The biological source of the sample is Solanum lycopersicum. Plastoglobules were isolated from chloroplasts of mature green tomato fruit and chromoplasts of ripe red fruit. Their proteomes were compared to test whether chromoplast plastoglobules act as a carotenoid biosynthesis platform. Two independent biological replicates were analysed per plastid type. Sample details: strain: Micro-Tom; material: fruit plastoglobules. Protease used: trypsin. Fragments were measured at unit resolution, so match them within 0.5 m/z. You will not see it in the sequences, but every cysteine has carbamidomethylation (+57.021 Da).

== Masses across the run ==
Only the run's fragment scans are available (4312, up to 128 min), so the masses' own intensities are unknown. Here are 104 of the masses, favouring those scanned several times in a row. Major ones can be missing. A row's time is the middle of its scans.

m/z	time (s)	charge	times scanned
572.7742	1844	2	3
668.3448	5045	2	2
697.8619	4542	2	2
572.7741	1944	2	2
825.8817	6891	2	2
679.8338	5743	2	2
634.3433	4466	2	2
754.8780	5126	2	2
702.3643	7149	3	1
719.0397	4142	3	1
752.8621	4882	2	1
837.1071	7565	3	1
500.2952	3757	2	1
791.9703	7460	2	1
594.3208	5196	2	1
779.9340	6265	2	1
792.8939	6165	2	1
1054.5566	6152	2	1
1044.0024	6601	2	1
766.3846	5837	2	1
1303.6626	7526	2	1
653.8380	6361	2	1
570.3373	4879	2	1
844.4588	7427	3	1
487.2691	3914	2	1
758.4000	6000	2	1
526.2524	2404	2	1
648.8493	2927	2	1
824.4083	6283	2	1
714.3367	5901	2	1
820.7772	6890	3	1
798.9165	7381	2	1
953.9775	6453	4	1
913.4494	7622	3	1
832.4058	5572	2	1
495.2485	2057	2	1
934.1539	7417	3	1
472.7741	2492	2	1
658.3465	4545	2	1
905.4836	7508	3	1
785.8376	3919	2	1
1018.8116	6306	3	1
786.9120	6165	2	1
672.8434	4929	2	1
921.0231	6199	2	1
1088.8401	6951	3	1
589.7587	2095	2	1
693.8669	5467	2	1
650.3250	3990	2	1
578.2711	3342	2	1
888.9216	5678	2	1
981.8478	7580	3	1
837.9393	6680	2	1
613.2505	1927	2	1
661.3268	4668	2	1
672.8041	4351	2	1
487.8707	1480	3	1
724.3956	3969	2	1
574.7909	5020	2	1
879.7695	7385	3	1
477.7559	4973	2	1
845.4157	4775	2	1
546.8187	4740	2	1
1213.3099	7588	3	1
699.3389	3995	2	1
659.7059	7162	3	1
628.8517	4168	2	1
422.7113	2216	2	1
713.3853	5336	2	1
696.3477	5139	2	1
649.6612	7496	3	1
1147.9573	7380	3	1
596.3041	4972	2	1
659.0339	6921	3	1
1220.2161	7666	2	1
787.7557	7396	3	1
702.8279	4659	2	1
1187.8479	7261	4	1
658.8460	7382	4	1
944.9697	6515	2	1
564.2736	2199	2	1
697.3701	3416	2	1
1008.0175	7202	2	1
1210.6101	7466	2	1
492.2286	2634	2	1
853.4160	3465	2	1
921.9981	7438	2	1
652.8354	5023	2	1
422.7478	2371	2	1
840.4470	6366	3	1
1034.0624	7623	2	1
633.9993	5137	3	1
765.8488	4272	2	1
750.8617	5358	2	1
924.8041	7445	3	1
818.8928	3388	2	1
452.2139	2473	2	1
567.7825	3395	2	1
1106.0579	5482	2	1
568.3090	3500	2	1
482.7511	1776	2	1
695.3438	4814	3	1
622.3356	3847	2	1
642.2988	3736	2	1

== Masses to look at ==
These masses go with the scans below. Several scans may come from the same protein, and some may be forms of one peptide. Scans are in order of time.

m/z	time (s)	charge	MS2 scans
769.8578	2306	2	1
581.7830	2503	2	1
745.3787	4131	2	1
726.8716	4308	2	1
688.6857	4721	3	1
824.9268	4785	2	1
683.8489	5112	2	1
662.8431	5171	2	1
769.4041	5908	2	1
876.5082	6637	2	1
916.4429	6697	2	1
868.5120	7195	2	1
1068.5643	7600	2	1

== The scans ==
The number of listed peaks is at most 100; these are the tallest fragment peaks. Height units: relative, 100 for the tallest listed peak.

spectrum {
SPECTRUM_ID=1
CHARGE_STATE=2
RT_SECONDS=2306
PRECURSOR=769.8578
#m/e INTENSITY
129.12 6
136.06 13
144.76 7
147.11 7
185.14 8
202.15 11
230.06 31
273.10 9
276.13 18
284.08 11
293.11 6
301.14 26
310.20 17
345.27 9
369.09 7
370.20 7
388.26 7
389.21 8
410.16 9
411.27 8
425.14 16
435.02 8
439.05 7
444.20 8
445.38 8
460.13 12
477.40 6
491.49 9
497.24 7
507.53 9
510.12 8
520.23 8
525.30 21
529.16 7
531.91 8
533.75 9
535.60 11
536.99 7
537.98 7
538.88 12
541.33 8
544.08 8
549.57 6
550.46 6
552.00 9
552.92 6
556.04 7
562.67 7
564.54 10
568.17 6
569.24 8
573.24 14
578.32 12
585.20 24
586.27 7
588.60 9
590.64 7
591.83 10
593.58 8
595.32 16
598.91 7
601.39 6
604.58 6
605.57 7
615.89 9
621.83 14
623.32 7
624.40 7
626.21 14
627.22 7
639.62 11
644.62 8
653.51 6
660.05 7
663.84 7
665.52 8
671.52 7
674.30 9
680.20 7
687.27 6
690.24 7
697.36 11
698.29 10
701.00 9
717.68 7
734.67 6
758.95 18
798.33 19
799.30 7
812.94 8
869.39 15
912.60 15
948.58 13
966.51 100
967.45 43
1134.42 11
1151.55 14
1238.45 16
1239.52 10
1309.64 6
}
Top candidate: NDASGQPATATTGGYK
Estimated probability: 0.99
Explained peaks: 129.12 -> y1-H2O, 136.06 -> immonium Y, 147.11 -> y1, 202.15 -> a2, 230.06 -> b2, 273.10 -> a3, 284.08 -> b3-NH3, 293.11 -> y2-NH3, 301.14 -> b3, 310.20 -> y2, 388.26 -> b4, 525.30 -> y5, 573.24 -> b6, 626.21 -> y6, 627.22 -> y6 iso1, 697.36 -> y7, 798.33 -> y8, 799.30 -> y8 iso1, 869.39 -> y9, 966.51 -> y10, 967.45 -> y10 iso1, 1151.55 -> y12, 1238.45 -> y13, 1239.52 -> y13 iso1, 1309.64 -> y14

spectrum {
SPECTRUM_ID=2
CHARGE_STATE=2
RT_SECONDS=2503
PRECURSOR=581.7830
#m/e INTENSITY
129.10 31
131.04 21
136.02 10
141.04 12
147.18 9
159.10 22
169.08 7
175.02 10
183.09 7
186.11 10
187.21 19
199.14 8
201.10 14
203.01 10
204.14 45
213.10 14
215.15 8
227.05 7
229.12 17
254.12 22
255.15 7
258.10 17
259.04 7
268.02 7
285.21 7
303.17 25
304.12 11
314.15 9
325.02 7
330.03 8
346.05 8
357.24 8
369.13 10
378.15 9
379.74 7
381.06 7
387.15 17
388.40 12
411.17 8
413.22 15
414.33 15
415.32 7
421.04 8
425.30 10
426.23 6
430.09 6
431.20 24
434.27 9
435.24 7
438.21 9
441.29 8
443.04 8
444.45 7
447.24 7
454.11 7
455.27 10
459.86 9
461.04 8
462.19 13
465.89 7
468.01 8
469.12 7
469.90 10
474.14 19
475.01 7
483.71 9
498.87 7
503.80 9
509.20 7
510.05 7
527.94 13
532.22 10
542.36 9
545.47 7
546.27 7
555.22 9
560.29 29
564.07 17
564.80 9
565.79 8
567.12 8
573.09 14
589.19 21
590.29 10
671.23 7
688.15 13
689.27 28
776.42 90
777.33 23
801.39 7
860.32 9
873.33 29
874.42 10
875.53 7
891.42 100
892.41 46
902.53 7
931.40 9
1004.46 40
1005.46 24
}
Top candidate: GTLDSEEQVGK
Estimated probability: 0.99
Explained peaks: 129.10 -> y1-H2O, 131.04 -> a2, 141.04 -> b2-H2O, 147.18 -> y1, 159.10 -> b2, 186.11 -> y2-H2O, 204.14 -> y2, 254.12 -> b3-H2O, 285.21 -> y3-H2O, 303.17 -> y3, 369.13 -> b4-H2O, 387.15 -> b4, 413.22 -> y4-H2O, 431.20 -> y4, 474.14 -> b5, 475.01 -> b5 iso1, 560.29 -> y5, 671.23 -> y6-H2O, 689.27 -> y6, 776.42 -> y7, 777.33 -> y7 iso1, 860.32 -> b8, 873.33 -> y8-H2O, 874.42 -> y8-H2O iso1, 891.42 -> y8, 892.41 -> y8 iso1, 1004.46 -> y9, 1005.46 -> y9 iso1

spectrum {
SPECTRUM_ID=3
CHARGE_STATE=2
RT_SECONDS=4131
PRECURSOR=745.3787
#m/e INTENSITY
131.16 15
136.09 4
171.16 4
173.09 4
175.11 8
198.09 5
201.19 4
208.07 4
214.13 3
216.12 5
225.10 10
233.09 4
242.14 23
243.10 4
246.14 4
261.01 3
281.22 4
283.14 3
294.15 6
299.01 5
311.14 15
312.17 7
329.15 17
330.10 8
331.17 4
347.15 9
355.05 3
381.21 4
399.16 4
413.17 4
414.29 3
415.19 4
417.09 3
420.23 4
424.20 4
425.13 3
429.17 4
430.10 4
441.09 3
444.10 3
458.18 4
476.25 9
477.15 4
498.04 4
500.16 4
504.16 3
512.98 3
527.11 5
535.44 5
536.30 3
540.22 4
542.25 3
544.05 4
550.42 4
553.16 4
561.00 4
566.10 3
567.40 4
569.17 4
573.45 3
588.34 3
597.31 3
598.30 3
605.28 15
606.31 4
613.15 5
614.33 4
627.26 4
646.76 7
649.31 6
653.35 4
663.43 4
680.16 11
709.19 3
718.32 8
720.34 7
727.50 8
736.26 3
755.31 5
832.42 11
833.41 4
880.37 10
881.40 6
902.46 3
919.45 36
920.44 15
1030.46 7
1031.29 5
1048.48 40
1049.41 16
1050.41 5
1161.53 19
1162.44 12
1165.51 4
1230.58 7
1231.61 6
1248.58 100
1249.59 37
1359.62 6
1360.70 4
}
Top candidate: IQSLESNIEETAR
Estimated probability: 0.99
Explained peaks: 175.11 -> y1, 214.13 -> a2, 225.10 -> b2-NH3, 242.14 -> b2, 246.14 -> y2, 311.14 -> b3-H2O, 329.15 -> b3, 347.15 -> y3, 424.20 -> b4-H2O, 458.18 -> y4-H2O, 476.25 -> y4, 477.15 -> y4 iso1, 588.34 -> y5-NH3, 605.28 -> y5, 606.31 -> y5 iso1, 718.32 -> y6, 755.31 -> b7-NH3, 832.42 -> y7, 833.41 -> y7 iso1, 902.46 -> y8-NH3, 919.45 -> y8, 920.44 -> y8 iso1, 1030.46 -> y9-H2O, 1031.29 -> y9-H2O iso1, 1048.48 -> y9, 1049.41 -> y9 iso1, 1161.53 -> y10, 1162.44 -> y10 iso1, 1230.58 -> y11-H2O, 1248.58 -> y11, 1249.59 -> y11 iso1, 1359.62 -> y12-NH3, 1360.70 -> y12-NH3 iso1

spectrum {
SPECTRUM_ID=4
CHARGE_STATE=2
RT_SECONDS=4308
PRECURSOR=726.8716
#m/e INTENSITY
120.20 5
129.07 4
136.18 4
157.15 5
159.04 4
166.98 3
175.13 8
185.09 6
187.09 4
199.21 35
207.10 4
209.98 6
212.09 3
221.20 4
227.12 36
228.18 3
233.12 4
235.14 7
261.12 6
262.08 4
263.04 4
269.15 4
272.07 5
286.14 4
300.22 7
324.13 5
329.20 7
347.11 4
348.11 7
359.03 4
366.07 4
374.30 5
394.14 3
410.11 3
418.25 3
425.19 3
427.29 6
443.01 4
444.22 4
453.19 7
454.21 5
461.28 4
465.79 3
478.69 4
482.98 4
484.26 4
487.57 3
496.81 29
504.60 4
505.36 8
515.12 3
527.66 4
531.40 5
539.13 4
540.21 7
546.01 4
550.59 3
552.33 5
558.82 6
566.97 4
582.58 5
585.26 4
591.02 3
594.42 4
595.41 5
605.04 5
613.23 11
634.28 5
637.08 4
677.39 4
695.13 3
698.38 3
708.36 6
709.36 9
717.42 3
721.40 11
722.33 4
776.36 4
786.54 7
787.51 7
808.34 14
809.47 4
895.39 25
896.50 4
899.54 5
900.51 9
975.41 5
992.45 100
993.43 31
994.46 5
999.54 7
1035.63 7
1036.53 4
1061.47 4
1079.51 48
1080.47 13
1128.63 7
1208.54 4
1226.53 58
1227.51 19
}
Top candidate: ILFSPSSSESAATR
Estimated probability: 0.99
Explained peaks: 157.15 -> y1-H2O, 175.13 -> y1, 199.21 -> a2, 227.12 -> b2, 329.20 -> y3-H2O, 347.11 -> y3, 374.30 -> b3, 418.25 -> y4, 461.28 -> b4, 496.81 -> y10++, 505.36 -> y5, 634.28 -> y6, 721.40 -> y7, 722.33 -> y7 iso1, 808.34 -> y8, 809.47 -> y8 iso1, 895.39 -> y9, 896.50 -> y9 iso1, 975.41 -> y10-NH3, 992.45 -> y10, 993.43 -> y10 iso1, 1035.63 -> b10, 1036.53 -> b10 iso1, 1061.47 -> y11-H2O, 1079.51 -> y11, 1080.47 -> y11 iso1, 1208.54 -> y12-H2O, 1226.53 -> y12, 1227.51 -> y12 iso1

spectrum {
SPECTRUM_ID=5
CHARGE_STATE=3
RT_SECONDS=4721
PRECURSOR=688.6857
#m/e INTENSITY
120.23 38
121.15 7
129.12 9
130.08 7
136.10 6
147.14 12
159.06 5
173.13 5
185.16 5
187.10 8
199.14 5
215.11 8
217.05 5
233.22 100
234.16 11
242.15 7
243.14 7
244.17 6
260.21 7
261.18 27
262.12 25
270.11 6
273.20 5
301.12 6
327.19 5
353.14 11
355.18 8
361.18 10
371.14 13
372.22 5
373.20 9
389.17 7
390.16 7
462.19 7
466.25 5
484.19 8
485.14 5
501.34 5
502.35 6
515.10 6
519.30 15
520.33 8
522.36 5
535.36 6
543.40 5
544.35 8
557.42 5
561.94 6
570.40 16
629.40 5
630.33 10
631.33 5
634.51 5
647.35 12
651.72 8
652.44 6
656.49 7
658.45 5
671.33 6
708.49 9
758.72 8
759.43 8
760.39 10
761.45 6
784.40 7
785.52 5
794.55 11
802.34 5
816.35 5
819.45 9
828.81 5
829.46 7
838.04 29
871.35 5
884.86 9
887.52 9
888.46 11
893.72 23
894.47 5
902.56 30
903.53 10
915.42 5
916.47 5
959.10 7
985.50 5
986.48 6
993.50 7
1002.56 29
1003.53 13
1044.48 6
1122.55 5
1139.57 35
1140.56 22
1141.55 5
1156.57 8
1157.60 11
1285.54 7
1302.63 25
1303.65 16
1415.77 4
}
Top candidate: FLESATIYHNQLQGTVDK
Estimated probability: 0.99
Explained peaks: 120.23 -> immonium F, 129.12 -> y1-H2O, 136.10 -> immonium Y, 147.14 -> y1, 233.22 -> a2, 261.18 -> b2, 262.12 -> y2, 361.18 -> y3, 390.16 -> b3, 462.19 -> y4, 519.30 -> y5, 570.40 -> y10++, 629.40 -> y6-H2O, 630.33 -> y6-NH3, 647.35 -> y6, 708.49 -> y12++, 760.39 -> y7, 761.45 -> y7 iso1, 794.55 -> y14++, 838.04 -> y15++, 888.46 -> y8, 902.56 -> y16++, 959.10 -> y17++, 985.50 -> y9-NH3, 1002.56 -> y9, 1003.53 -> y9 iso1, 1044.48 -> b9-H2O, 1122.55 -> y10-NH3, 1139.57 -> y10, 1140.56 -> y10 iso1, 1302.63 -> y11, 1303.65 -> y11 iso1, 1415.77 -> y12

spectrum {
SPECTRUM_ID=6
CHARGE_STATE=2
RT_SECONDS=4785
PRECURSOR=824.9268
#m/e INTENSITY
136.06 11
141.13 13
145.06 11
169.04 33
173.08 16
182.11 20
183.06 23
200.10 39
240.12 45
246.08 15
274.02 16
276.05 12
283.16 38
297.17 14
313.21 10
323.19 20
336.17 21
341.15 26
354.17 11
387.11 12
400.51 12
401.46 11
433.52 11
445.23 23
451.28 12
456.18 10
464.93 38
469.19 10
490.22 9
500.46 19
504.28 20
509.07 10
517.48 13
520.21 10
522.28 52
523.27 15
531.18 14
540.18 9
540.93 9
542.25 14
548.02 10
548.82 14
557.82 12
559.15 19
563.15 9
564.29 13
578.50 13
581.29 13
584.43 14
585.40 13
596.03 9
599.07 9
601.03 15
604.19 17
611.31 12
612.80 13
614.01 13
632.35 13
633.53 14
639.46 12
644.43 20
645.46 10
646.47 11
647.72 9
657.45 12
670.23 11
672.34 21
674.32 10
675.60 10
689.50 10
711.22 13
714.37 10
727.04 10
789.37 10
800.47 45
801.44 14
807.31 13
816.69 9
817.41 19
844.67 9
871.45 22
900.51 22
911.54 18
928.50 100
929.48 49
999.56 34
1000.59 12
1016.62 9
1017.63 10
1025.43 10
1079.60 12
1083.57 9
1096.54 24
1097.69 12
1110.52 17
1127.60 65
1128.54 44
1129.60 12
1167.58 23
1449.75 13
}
Top candidate: AQPPHLNLQQPAATY
Estimated probability: 0.99
Explained peaks: 136.06 -> immonium Y, 182.11 -> y1 or b2-H2O, 183.06 -> b2-NH3, 200.10 -> b2, 283.16 -> y2, 297.17 -> b3, 336.17 -> y3-H2O, 354.17 -> y3, 504.28 -> y5-H2O, 522.28 -> y5, 523.27 -> y5 iso1, 531.18 -> b5, 632.35 -> y6-H2O, 644.43 -> b6, 645.46 -> b6 iso1, 871.45 -> b8, 999.56 -> b9, 1000.59 -> b9 iso1, 1127.60 -> b10, 1128.54 -> b10 iso1, 1449.75 -> y13

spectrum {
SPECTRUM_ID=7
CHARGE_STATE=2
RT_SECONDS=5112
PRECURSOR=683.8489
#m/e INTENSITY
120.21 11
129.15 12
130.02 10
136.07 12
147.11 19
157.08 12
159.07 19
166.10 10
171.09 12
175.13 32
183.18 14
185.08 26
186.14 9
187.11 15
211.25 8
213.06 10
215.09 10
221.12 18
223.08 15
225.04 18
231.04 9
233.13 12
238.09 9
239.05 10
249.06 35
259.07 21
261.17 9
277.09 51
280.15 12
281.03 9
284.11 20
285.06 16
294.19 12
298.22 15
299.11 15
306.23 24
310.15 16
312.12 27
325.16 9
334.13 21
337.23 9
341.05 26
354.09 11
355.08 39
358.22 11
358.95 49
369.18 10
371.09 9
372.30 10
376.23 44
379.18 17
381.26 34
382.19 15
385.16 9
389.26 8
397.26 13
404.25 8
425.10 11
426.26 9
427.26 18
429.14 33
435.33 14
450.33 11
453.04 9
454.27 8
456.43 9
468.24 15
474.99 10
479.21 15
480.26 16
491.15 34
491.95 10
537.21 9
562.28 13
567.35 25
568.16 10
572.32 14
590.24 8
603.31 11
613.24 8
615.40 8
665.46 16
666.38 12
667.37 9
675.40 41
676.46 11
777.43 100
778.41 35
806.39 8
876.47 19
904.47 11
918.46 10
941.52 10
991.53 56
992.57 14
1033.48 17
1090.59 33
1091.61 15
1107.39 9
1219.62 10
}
Top candidate: M(ox)EVDVPISVAYK
Estimated probability: 0.99
Explained peaks: 136.07 -> immonium Y, 147.11 -> y1, 249.06 -> a2, 259.07 -> b2-H2O, 277.09 -> b2, 310.15 -> y2, 358.22 -> b3-H2O, 376.23 -> b3, 381.26 -> y3, 389.26 -> y7++, 480.26 -> y4, 491.15 -> b4, 491.95 -> b4 iso1, 562.28 -> a5, 567.35 -> y5, 568.16 -> y5 iso1, 572.32 -> b5-H2O, 590.24 -> b5, 777.43 -> y7, 778.41 -> y7 iso1, 876.47 -> y8, 991.53 -> y9, 992.57 -> y9 iso1, 1090.59 -> y10, 1091.61 -> y10 iso1, 1219.62 -> y11

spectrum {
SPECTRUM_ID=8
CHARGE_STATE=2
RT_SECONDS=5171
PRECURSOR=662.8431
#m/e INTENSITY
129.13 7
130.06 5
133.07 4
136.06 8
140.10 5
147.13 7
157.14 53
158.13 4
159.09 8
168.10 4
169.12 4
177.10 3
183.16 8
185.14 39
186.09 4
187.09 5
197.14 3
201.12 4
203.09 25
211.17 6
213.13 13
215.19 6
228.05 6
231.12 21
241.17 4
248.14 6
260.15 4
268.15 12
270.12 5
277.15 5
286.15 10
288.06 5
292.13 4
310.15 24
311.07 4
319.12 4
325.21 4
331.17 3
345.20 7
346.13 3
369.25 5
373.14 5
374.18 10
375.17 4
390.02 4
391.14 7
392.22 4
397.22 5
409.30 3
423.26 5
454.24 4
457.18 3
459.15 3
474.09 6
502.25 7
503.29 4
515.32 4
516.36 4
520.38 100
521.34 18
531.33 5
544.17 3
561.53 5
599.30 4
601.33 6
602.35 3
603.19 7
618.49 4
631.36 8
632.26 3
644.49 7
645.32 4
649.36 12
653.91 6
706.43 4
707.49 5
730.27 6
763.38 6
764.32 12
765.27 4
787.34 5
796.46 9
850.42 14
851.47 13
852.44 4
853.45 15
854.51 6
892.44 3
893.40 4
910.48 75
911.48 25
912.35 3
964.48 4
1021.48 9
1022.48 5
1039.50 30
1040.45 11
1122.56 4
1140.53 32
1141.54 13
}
Top candidate: ALTEGGFEPLYK
Estimated probability: 0.99
Explained peaks: 129.13 -> y1-H2O, 136.06 -> immonium Y, 147.13 -> y1, 157.14 -> a2, 185.14 -> b2, 268.15 -> b3-H2O, 286.15 -> b3, 292.13 -> y2-H2O, 310.15 -> y2, 397.22 -> b4-H2O, 423.26 -> y3, 454.24 -> b5-H2O, 520.38 -> y4 or y9++, 631.36 -> y5-H2O, 649.36 -> y5, 787.34 -> b8-H2O, 796.46 -> y6, 853.45 -> y7, 854.51 -> y7 iso1, 892.44 -> y8-H2O, 893.40 -> y8-NH3, 910.48 -> y8, 911.48 -> y8 iso1, 1021.48 -> y9-H2O, 1039.50 -> y9, 1040.45 -> y9 iso1, 1122.56 -> y10-H2O, 1140.53 -> y10, 1141.54 -> y10 iso1

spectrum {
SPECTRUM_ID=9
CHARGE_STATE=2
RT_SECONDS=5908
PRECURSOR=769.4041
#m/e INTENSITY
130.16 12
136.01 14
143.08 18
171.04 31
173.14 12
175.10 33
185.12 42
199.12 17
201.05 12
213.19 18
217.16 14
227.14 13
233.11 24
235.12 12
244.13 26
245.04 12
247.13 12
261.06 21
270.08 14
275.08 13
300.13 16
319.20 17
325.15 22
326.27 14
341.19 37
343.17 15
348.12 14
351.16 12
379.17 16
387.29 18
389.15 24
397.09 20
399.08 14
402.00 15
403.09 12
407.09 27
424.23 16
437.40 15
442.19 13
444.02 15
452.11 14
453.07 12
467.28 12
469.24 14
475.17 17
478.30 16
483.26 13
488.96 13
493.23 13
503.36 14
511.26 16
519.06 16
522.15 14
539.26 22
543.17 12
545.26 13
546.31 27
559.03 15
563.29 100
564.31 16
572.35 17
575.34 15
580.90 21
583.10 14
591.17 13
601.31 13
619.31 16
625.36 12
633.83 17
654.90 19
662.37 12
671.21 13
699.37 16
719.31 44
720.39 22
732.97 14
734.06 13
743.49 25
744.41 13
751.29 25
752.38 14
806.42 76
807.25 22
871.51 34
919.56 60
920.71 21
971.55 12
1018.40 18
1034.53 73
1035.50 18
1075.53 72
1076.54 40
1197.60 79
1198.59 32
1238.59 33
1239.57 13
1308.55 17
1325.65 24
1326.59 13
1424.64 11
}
Top candidate: LVQYDLSGVPFGSR
Estimated probability: 0.99
Explained peaks: 136.01 -> immonium Y, 175.10 -> y1, 185.12 -> a2, 213.19 -> b2, 244.13 -> y2-H2O, 319.20 -> y3, 341.19 -> b3, 545.26 -> y5-H2O, 546.31 -> y5-NH3, 563.29 -> y5, 564.31 -> y5 iso1, 601.31 -> b5-H2O, 619.31 -> b5, 662.37 -> y6, 719.31 -> y7, 720.39 -> y7 iso1, 806.42 -> y8, 807.25 -> y8 iso1, 919.56 -> y9, 920.71 -> y9 iso1, 1034.53 -> y10, 1035.50 -> y10 iso1, 1197.60 -> y11, 1198.59 -> y11 iso1, 1325.65 -> y12, 1326.59 -> y12 iso1, 1424.64 -> y13

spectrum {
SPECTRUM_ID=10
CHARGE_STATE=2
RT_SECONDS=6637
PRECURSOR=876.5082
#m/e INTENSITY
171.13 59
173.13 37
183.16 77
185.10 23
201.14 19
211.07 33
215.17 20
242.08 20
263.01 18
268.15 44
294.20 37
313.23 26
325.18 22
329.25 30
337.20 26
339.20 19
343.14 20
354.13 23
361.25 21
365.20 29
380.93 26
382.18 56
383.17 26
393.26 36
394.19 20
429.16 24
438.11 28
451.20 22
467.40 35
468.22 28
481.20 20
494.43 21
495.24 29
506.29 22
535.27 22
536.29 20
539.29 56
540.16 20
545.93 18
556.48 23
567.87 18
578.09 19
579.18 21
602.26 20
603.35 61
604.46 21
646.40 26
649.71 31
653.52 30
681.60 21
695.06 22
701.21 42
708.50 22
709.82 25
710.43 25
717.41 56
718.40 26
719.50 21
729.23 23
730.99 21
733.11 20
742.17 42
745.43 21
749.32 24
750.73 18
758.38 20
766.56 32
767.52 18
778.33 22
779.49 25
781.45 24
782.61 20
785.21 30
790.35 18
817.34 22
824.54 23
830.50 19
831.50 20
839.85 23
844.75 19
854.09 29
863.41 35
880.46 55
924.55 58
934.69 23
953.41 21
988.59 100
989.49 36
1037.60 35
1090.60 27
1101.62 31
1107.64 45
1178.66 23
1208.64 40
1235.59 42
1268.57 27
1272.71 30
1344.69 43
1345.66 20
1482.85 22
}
Top candidate: VAVPLGNIGTINPIVM(ox)K
Estimated probability: 0.99
Explained peaks: 171.13 -> b2, 294.20 -> y2, 339.20 -> a4, 393.26 -> y3, 506.29 -> y4, 603.35 -> y5, 604.46 -> y5 iso1, 717.41 -> y6, 718.40 -> y6 iso1, 742.17 -> y14++, 830.50 -> y7, 988.59 -> y9, 989.49 -> y9 iso1, 1101.62 -> y10, 1272.71 -> y12, 1482.85 -> y14

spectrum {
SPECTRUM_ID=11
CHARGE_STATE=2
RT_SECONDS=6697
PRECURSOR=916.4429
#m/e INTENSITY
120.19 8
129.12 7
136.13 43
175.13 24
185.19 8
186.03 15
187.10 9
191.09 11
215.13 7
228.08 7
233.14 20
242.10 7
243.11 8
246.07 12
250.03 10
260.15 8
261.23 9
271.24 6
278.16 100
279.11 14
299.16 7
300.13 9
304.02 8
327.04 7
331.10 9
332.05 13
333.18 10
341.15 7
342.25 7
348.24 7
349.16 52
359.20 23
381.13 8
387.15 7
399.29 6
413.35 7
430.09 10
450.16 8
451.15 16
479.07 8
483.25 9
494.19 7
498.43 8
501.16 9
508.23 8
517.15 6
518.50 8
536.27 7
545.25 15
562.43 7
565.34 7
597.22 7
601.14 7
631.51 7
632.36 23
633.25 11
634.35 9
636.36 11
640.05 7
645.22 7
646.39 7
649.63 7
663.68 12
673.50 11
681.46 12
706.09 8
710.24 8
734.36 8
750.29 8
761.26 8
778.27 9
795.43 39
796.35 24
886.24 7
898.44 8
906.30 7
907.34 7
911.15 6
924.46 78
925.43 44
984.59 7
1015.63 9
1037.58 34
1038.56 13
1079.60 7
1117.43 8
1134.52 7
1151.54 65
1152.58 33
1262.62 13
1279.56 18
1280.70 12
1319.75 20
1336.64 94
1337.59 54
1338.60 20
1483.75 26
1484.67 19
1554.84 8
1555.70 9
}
Top candidate: YNAFGQNIEYSWLAR
Estimated probability: 0.99
Explained peaks: 120.19 -> immonium F, 175.13 -> y1, 228.08 -> y2-H2O, 246.07 -> y2, 250.03 -> a2, 260.15 -> b2-H2O, 261.23 -> b2-NH3, 278.16 -> b2, 331.10 -> b3-H2O, 332.05 -> b3-NH3, 341.15 -> y3-H2O, 342.25 -> y3-NH3, 349.16 -> b3, 359.20 -> y3, 479.07 -> b4-NH3, 536.27 -> b5-NH3, 545.25 -> y4, 632.36 -> y5, 633.25 -> y5 iso1, 795.43 -> y6, 796.35 -> y6 iso1, 924.46 -> y7, 925.43 -> y7 iso1, 1037.58 -> y8, 1038.56 -> y8 iso1, 1134.52 -> y9-NH3, 1151.54 -> y9, 1152.58 -> y9 iso1, 1262.62 -> y10-NH3, 1279.56 -> y10, 1280.70 -> y10 iso1, 1336.64 -> y11, 1337.59 -> y11 iso1, 1483.75 -> y12, 1484.67 -> y12 iso1, 1554.84 -> y13, 1555.70 -> y13 iso1

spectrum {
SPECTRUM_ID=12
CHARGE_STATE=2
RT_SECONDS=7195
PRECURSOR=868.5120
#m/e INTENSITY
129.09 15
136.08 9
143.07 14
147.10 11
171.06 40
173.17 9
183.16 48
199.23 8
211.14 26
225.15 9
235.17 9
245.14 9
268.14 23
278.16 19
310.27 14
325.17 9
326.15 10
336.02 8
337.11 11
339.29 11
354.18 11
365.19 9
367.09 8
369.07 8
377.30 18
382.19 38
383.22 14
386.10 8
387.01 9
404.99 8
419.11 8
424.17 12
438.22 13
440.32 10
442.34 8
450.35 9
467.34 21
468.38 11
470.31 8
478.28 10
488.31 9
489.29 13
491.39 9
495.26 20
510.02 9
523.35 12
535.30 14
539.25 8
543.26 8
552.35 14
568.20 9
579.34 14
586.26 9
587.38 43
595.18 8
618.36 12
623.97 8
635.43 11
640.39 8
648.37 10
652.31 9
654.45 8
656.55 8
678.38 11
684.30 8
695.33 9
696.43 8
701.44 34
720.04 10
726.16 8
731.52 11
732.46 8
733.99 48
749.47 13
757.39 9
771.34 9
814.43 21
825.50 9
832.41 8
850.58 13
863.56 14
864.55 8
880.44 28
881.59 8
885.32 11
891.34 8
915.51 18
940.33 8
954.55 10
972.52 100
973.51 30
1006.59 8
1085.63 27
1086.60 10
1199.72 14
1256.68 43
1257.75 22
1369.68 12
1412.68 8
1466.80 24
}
Relative to scan 10, the neutral mass is about 15.99 Da lighter. Recurring here: scan 10's b2. Moved by the same mass: that scan's y2 to 278.16, y3 to 377.30, y5 to 587.38, y6 to 701.44, y7 to 814.43.
Top candidate: VAVPLGNIGTINPIVMK
Estimated probability: 0.99
Explained peaks: 129.09 -> y1-H2O, 143.07 -> a2, 147.10 -> y1, 171.06 -> b2, 278.16 -> y2, 339.29 -> a4, 367.09 -> b4, 377.30 -> y3, 587.38 -> y5, 684.30 -> y6-NH3, 701.44 -> y6, 733.99 -> y14++, 814.43 -> y7, 915.51 -> y8, 954.55 -> y9-H2O, 972.52 -> y9, 973.51 -> y9 iso1, 1085.63 -> y10, 1086.60 -> y10 iso1, 1199.72 -> y11, 1256.68 -> y12, 1257.75 -> y12 iso1, 1369.68 -> y13, 1466.80 -> y14

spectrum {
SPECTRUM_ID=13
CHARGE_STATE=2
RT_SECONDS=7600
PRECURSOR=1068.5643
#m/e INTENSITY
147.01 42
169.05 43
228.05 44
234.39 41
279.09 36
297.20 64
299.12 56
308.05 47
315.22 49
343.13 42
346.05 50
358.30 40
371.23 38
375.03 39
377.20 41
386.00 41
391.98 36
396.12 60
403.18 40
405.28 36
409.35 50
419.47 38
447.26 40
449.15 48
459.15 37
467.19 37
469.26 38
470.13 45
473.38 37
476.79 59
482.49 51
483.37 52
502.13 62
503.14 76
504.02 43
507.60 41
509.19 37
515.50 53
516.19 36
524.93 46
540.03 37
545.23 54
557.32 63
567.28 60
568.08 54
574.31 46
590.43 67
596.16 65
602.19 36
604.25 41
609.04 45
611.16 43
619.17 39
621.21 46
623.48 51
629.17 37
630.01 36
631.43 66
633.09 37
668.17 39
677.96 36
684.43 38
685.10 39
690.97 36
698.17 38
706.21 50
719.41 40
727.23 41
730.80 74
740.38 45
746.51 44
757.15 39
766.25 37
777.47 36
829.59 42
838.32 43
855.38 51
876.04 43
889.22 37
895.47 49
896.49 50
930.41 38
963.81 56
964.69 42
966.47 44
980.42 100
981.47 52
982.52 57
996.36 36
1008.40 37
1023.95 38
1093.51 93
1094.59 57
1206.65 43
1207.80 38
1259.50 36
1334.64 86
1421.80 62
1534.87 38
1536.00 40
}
Top candidate: TSEGQVLSQLLSYVENLGAK
Estimated probability: 0.99
Explained peaks: 147.01 -> y1, 375.03 -> b4, 502.13 -> y5, 503.14 -> b5, 602.19 -> b6, 631.43 -> y6, 930.41 -> b9, 980.42 -> y9, 981.47 -> y9 iso1, 1093.51 -> y10, 1094.59 -> y10 iso1, 1206.65 -> y11, 1207.80 -> y11 iso1, 1334.64 -> y12, 1421.80 -> y13, 1534.87 -> y14, 1536.00 -> y14 iso1

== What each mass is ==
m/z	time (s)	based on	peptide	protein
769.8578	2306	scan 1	NDASGQPATATTGGYK	BOS complex subunit NCLN (A0A3Q7IZX2)
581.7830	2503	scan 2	GTLDSEEQVGK	Uncharacterized protein (A0A3Q7HSI3)
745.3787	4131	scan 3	IQSLESNIEETAR	Uncharacterized protein (A0A3Q7HSI3)
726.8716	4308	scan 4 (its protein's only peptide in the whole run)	ILFSPSSSESAATR	Ribosomal protein/NADH dehydrogenase domain-containing protein (A0A3Q7H403) (rests on one peptide)
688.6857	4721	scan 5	FLESATIYHNQLQGTVDK	Uncharacterized protein (A0A3Q7HSI3)
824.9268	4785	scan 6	AQPPHLNLQQPAATY	GRAM domain-containing protein (A0A3Q7HUR4)
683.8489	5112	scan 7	M(ox)EVDVPISVAYK	Coenzyme Q-binding protein COQ10 START domain-containing protein (A0A3Q7F061)
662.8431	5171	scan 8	ALTEGGFEPLYK	GRAM domain-containing protein (A0A3Q7HUR4)
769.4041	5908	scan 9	LVQYDLSGVPFGSR	BOS complex subunit NCLN (A0A3Q7IZX2)
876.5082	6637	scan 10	VAVPLGNIGTINPIVM(ox)K	GRAM domain-containing protein (A0A3Q7HUR4)
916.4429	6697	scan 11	YNAFGQNIEYSWLAR	Coenzyme Q-binding protein COQ10 START domain-containing protein (A0A3Q7F061)
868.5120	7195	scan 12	VAVPLGNIGTINPIVMK	GRAM domain-containing protein (A0A3Q7HUR4)
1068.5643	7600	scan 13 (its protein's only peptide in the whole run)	TSEGQVLSQLLSYVENLGAK	V-type proton ATPase subunit S1/VOA1 transmembrane domain-containing protein (A0A3Q7EDE4) (rests on one peptide)

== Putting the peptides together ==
- Scans 1 and 9: 2 peptides of BOS complex subunit NCLN (LOC101265307, A0A3Q7IZX2). These scans cover residues 43-56 and 172-187 of its 564 residues.
- Scans 2, 3 and 5: 3 peptides of Uncharacterized protein (LOC101247450, A0A3Q7HSI3). These scans cover residues 54-66, 103-113 and 361-378 of its 445 residues.
- Scans 6, 8, 10 and 12: 3 peptides of GRAM domain-containing protein (LOC101259275, A0A3Q7HUR4). These scans cover residues 135-146, 207-223 and 265-279 of its 279 residues.
- Scans 7 and 11: 2 peptides of Coenzyme Q-binding protein COQ10 START domain-containing protein (LOC101262041, A0A3Q7F061). These scans cover residues 95-106 and 140-154 of its 237 residues.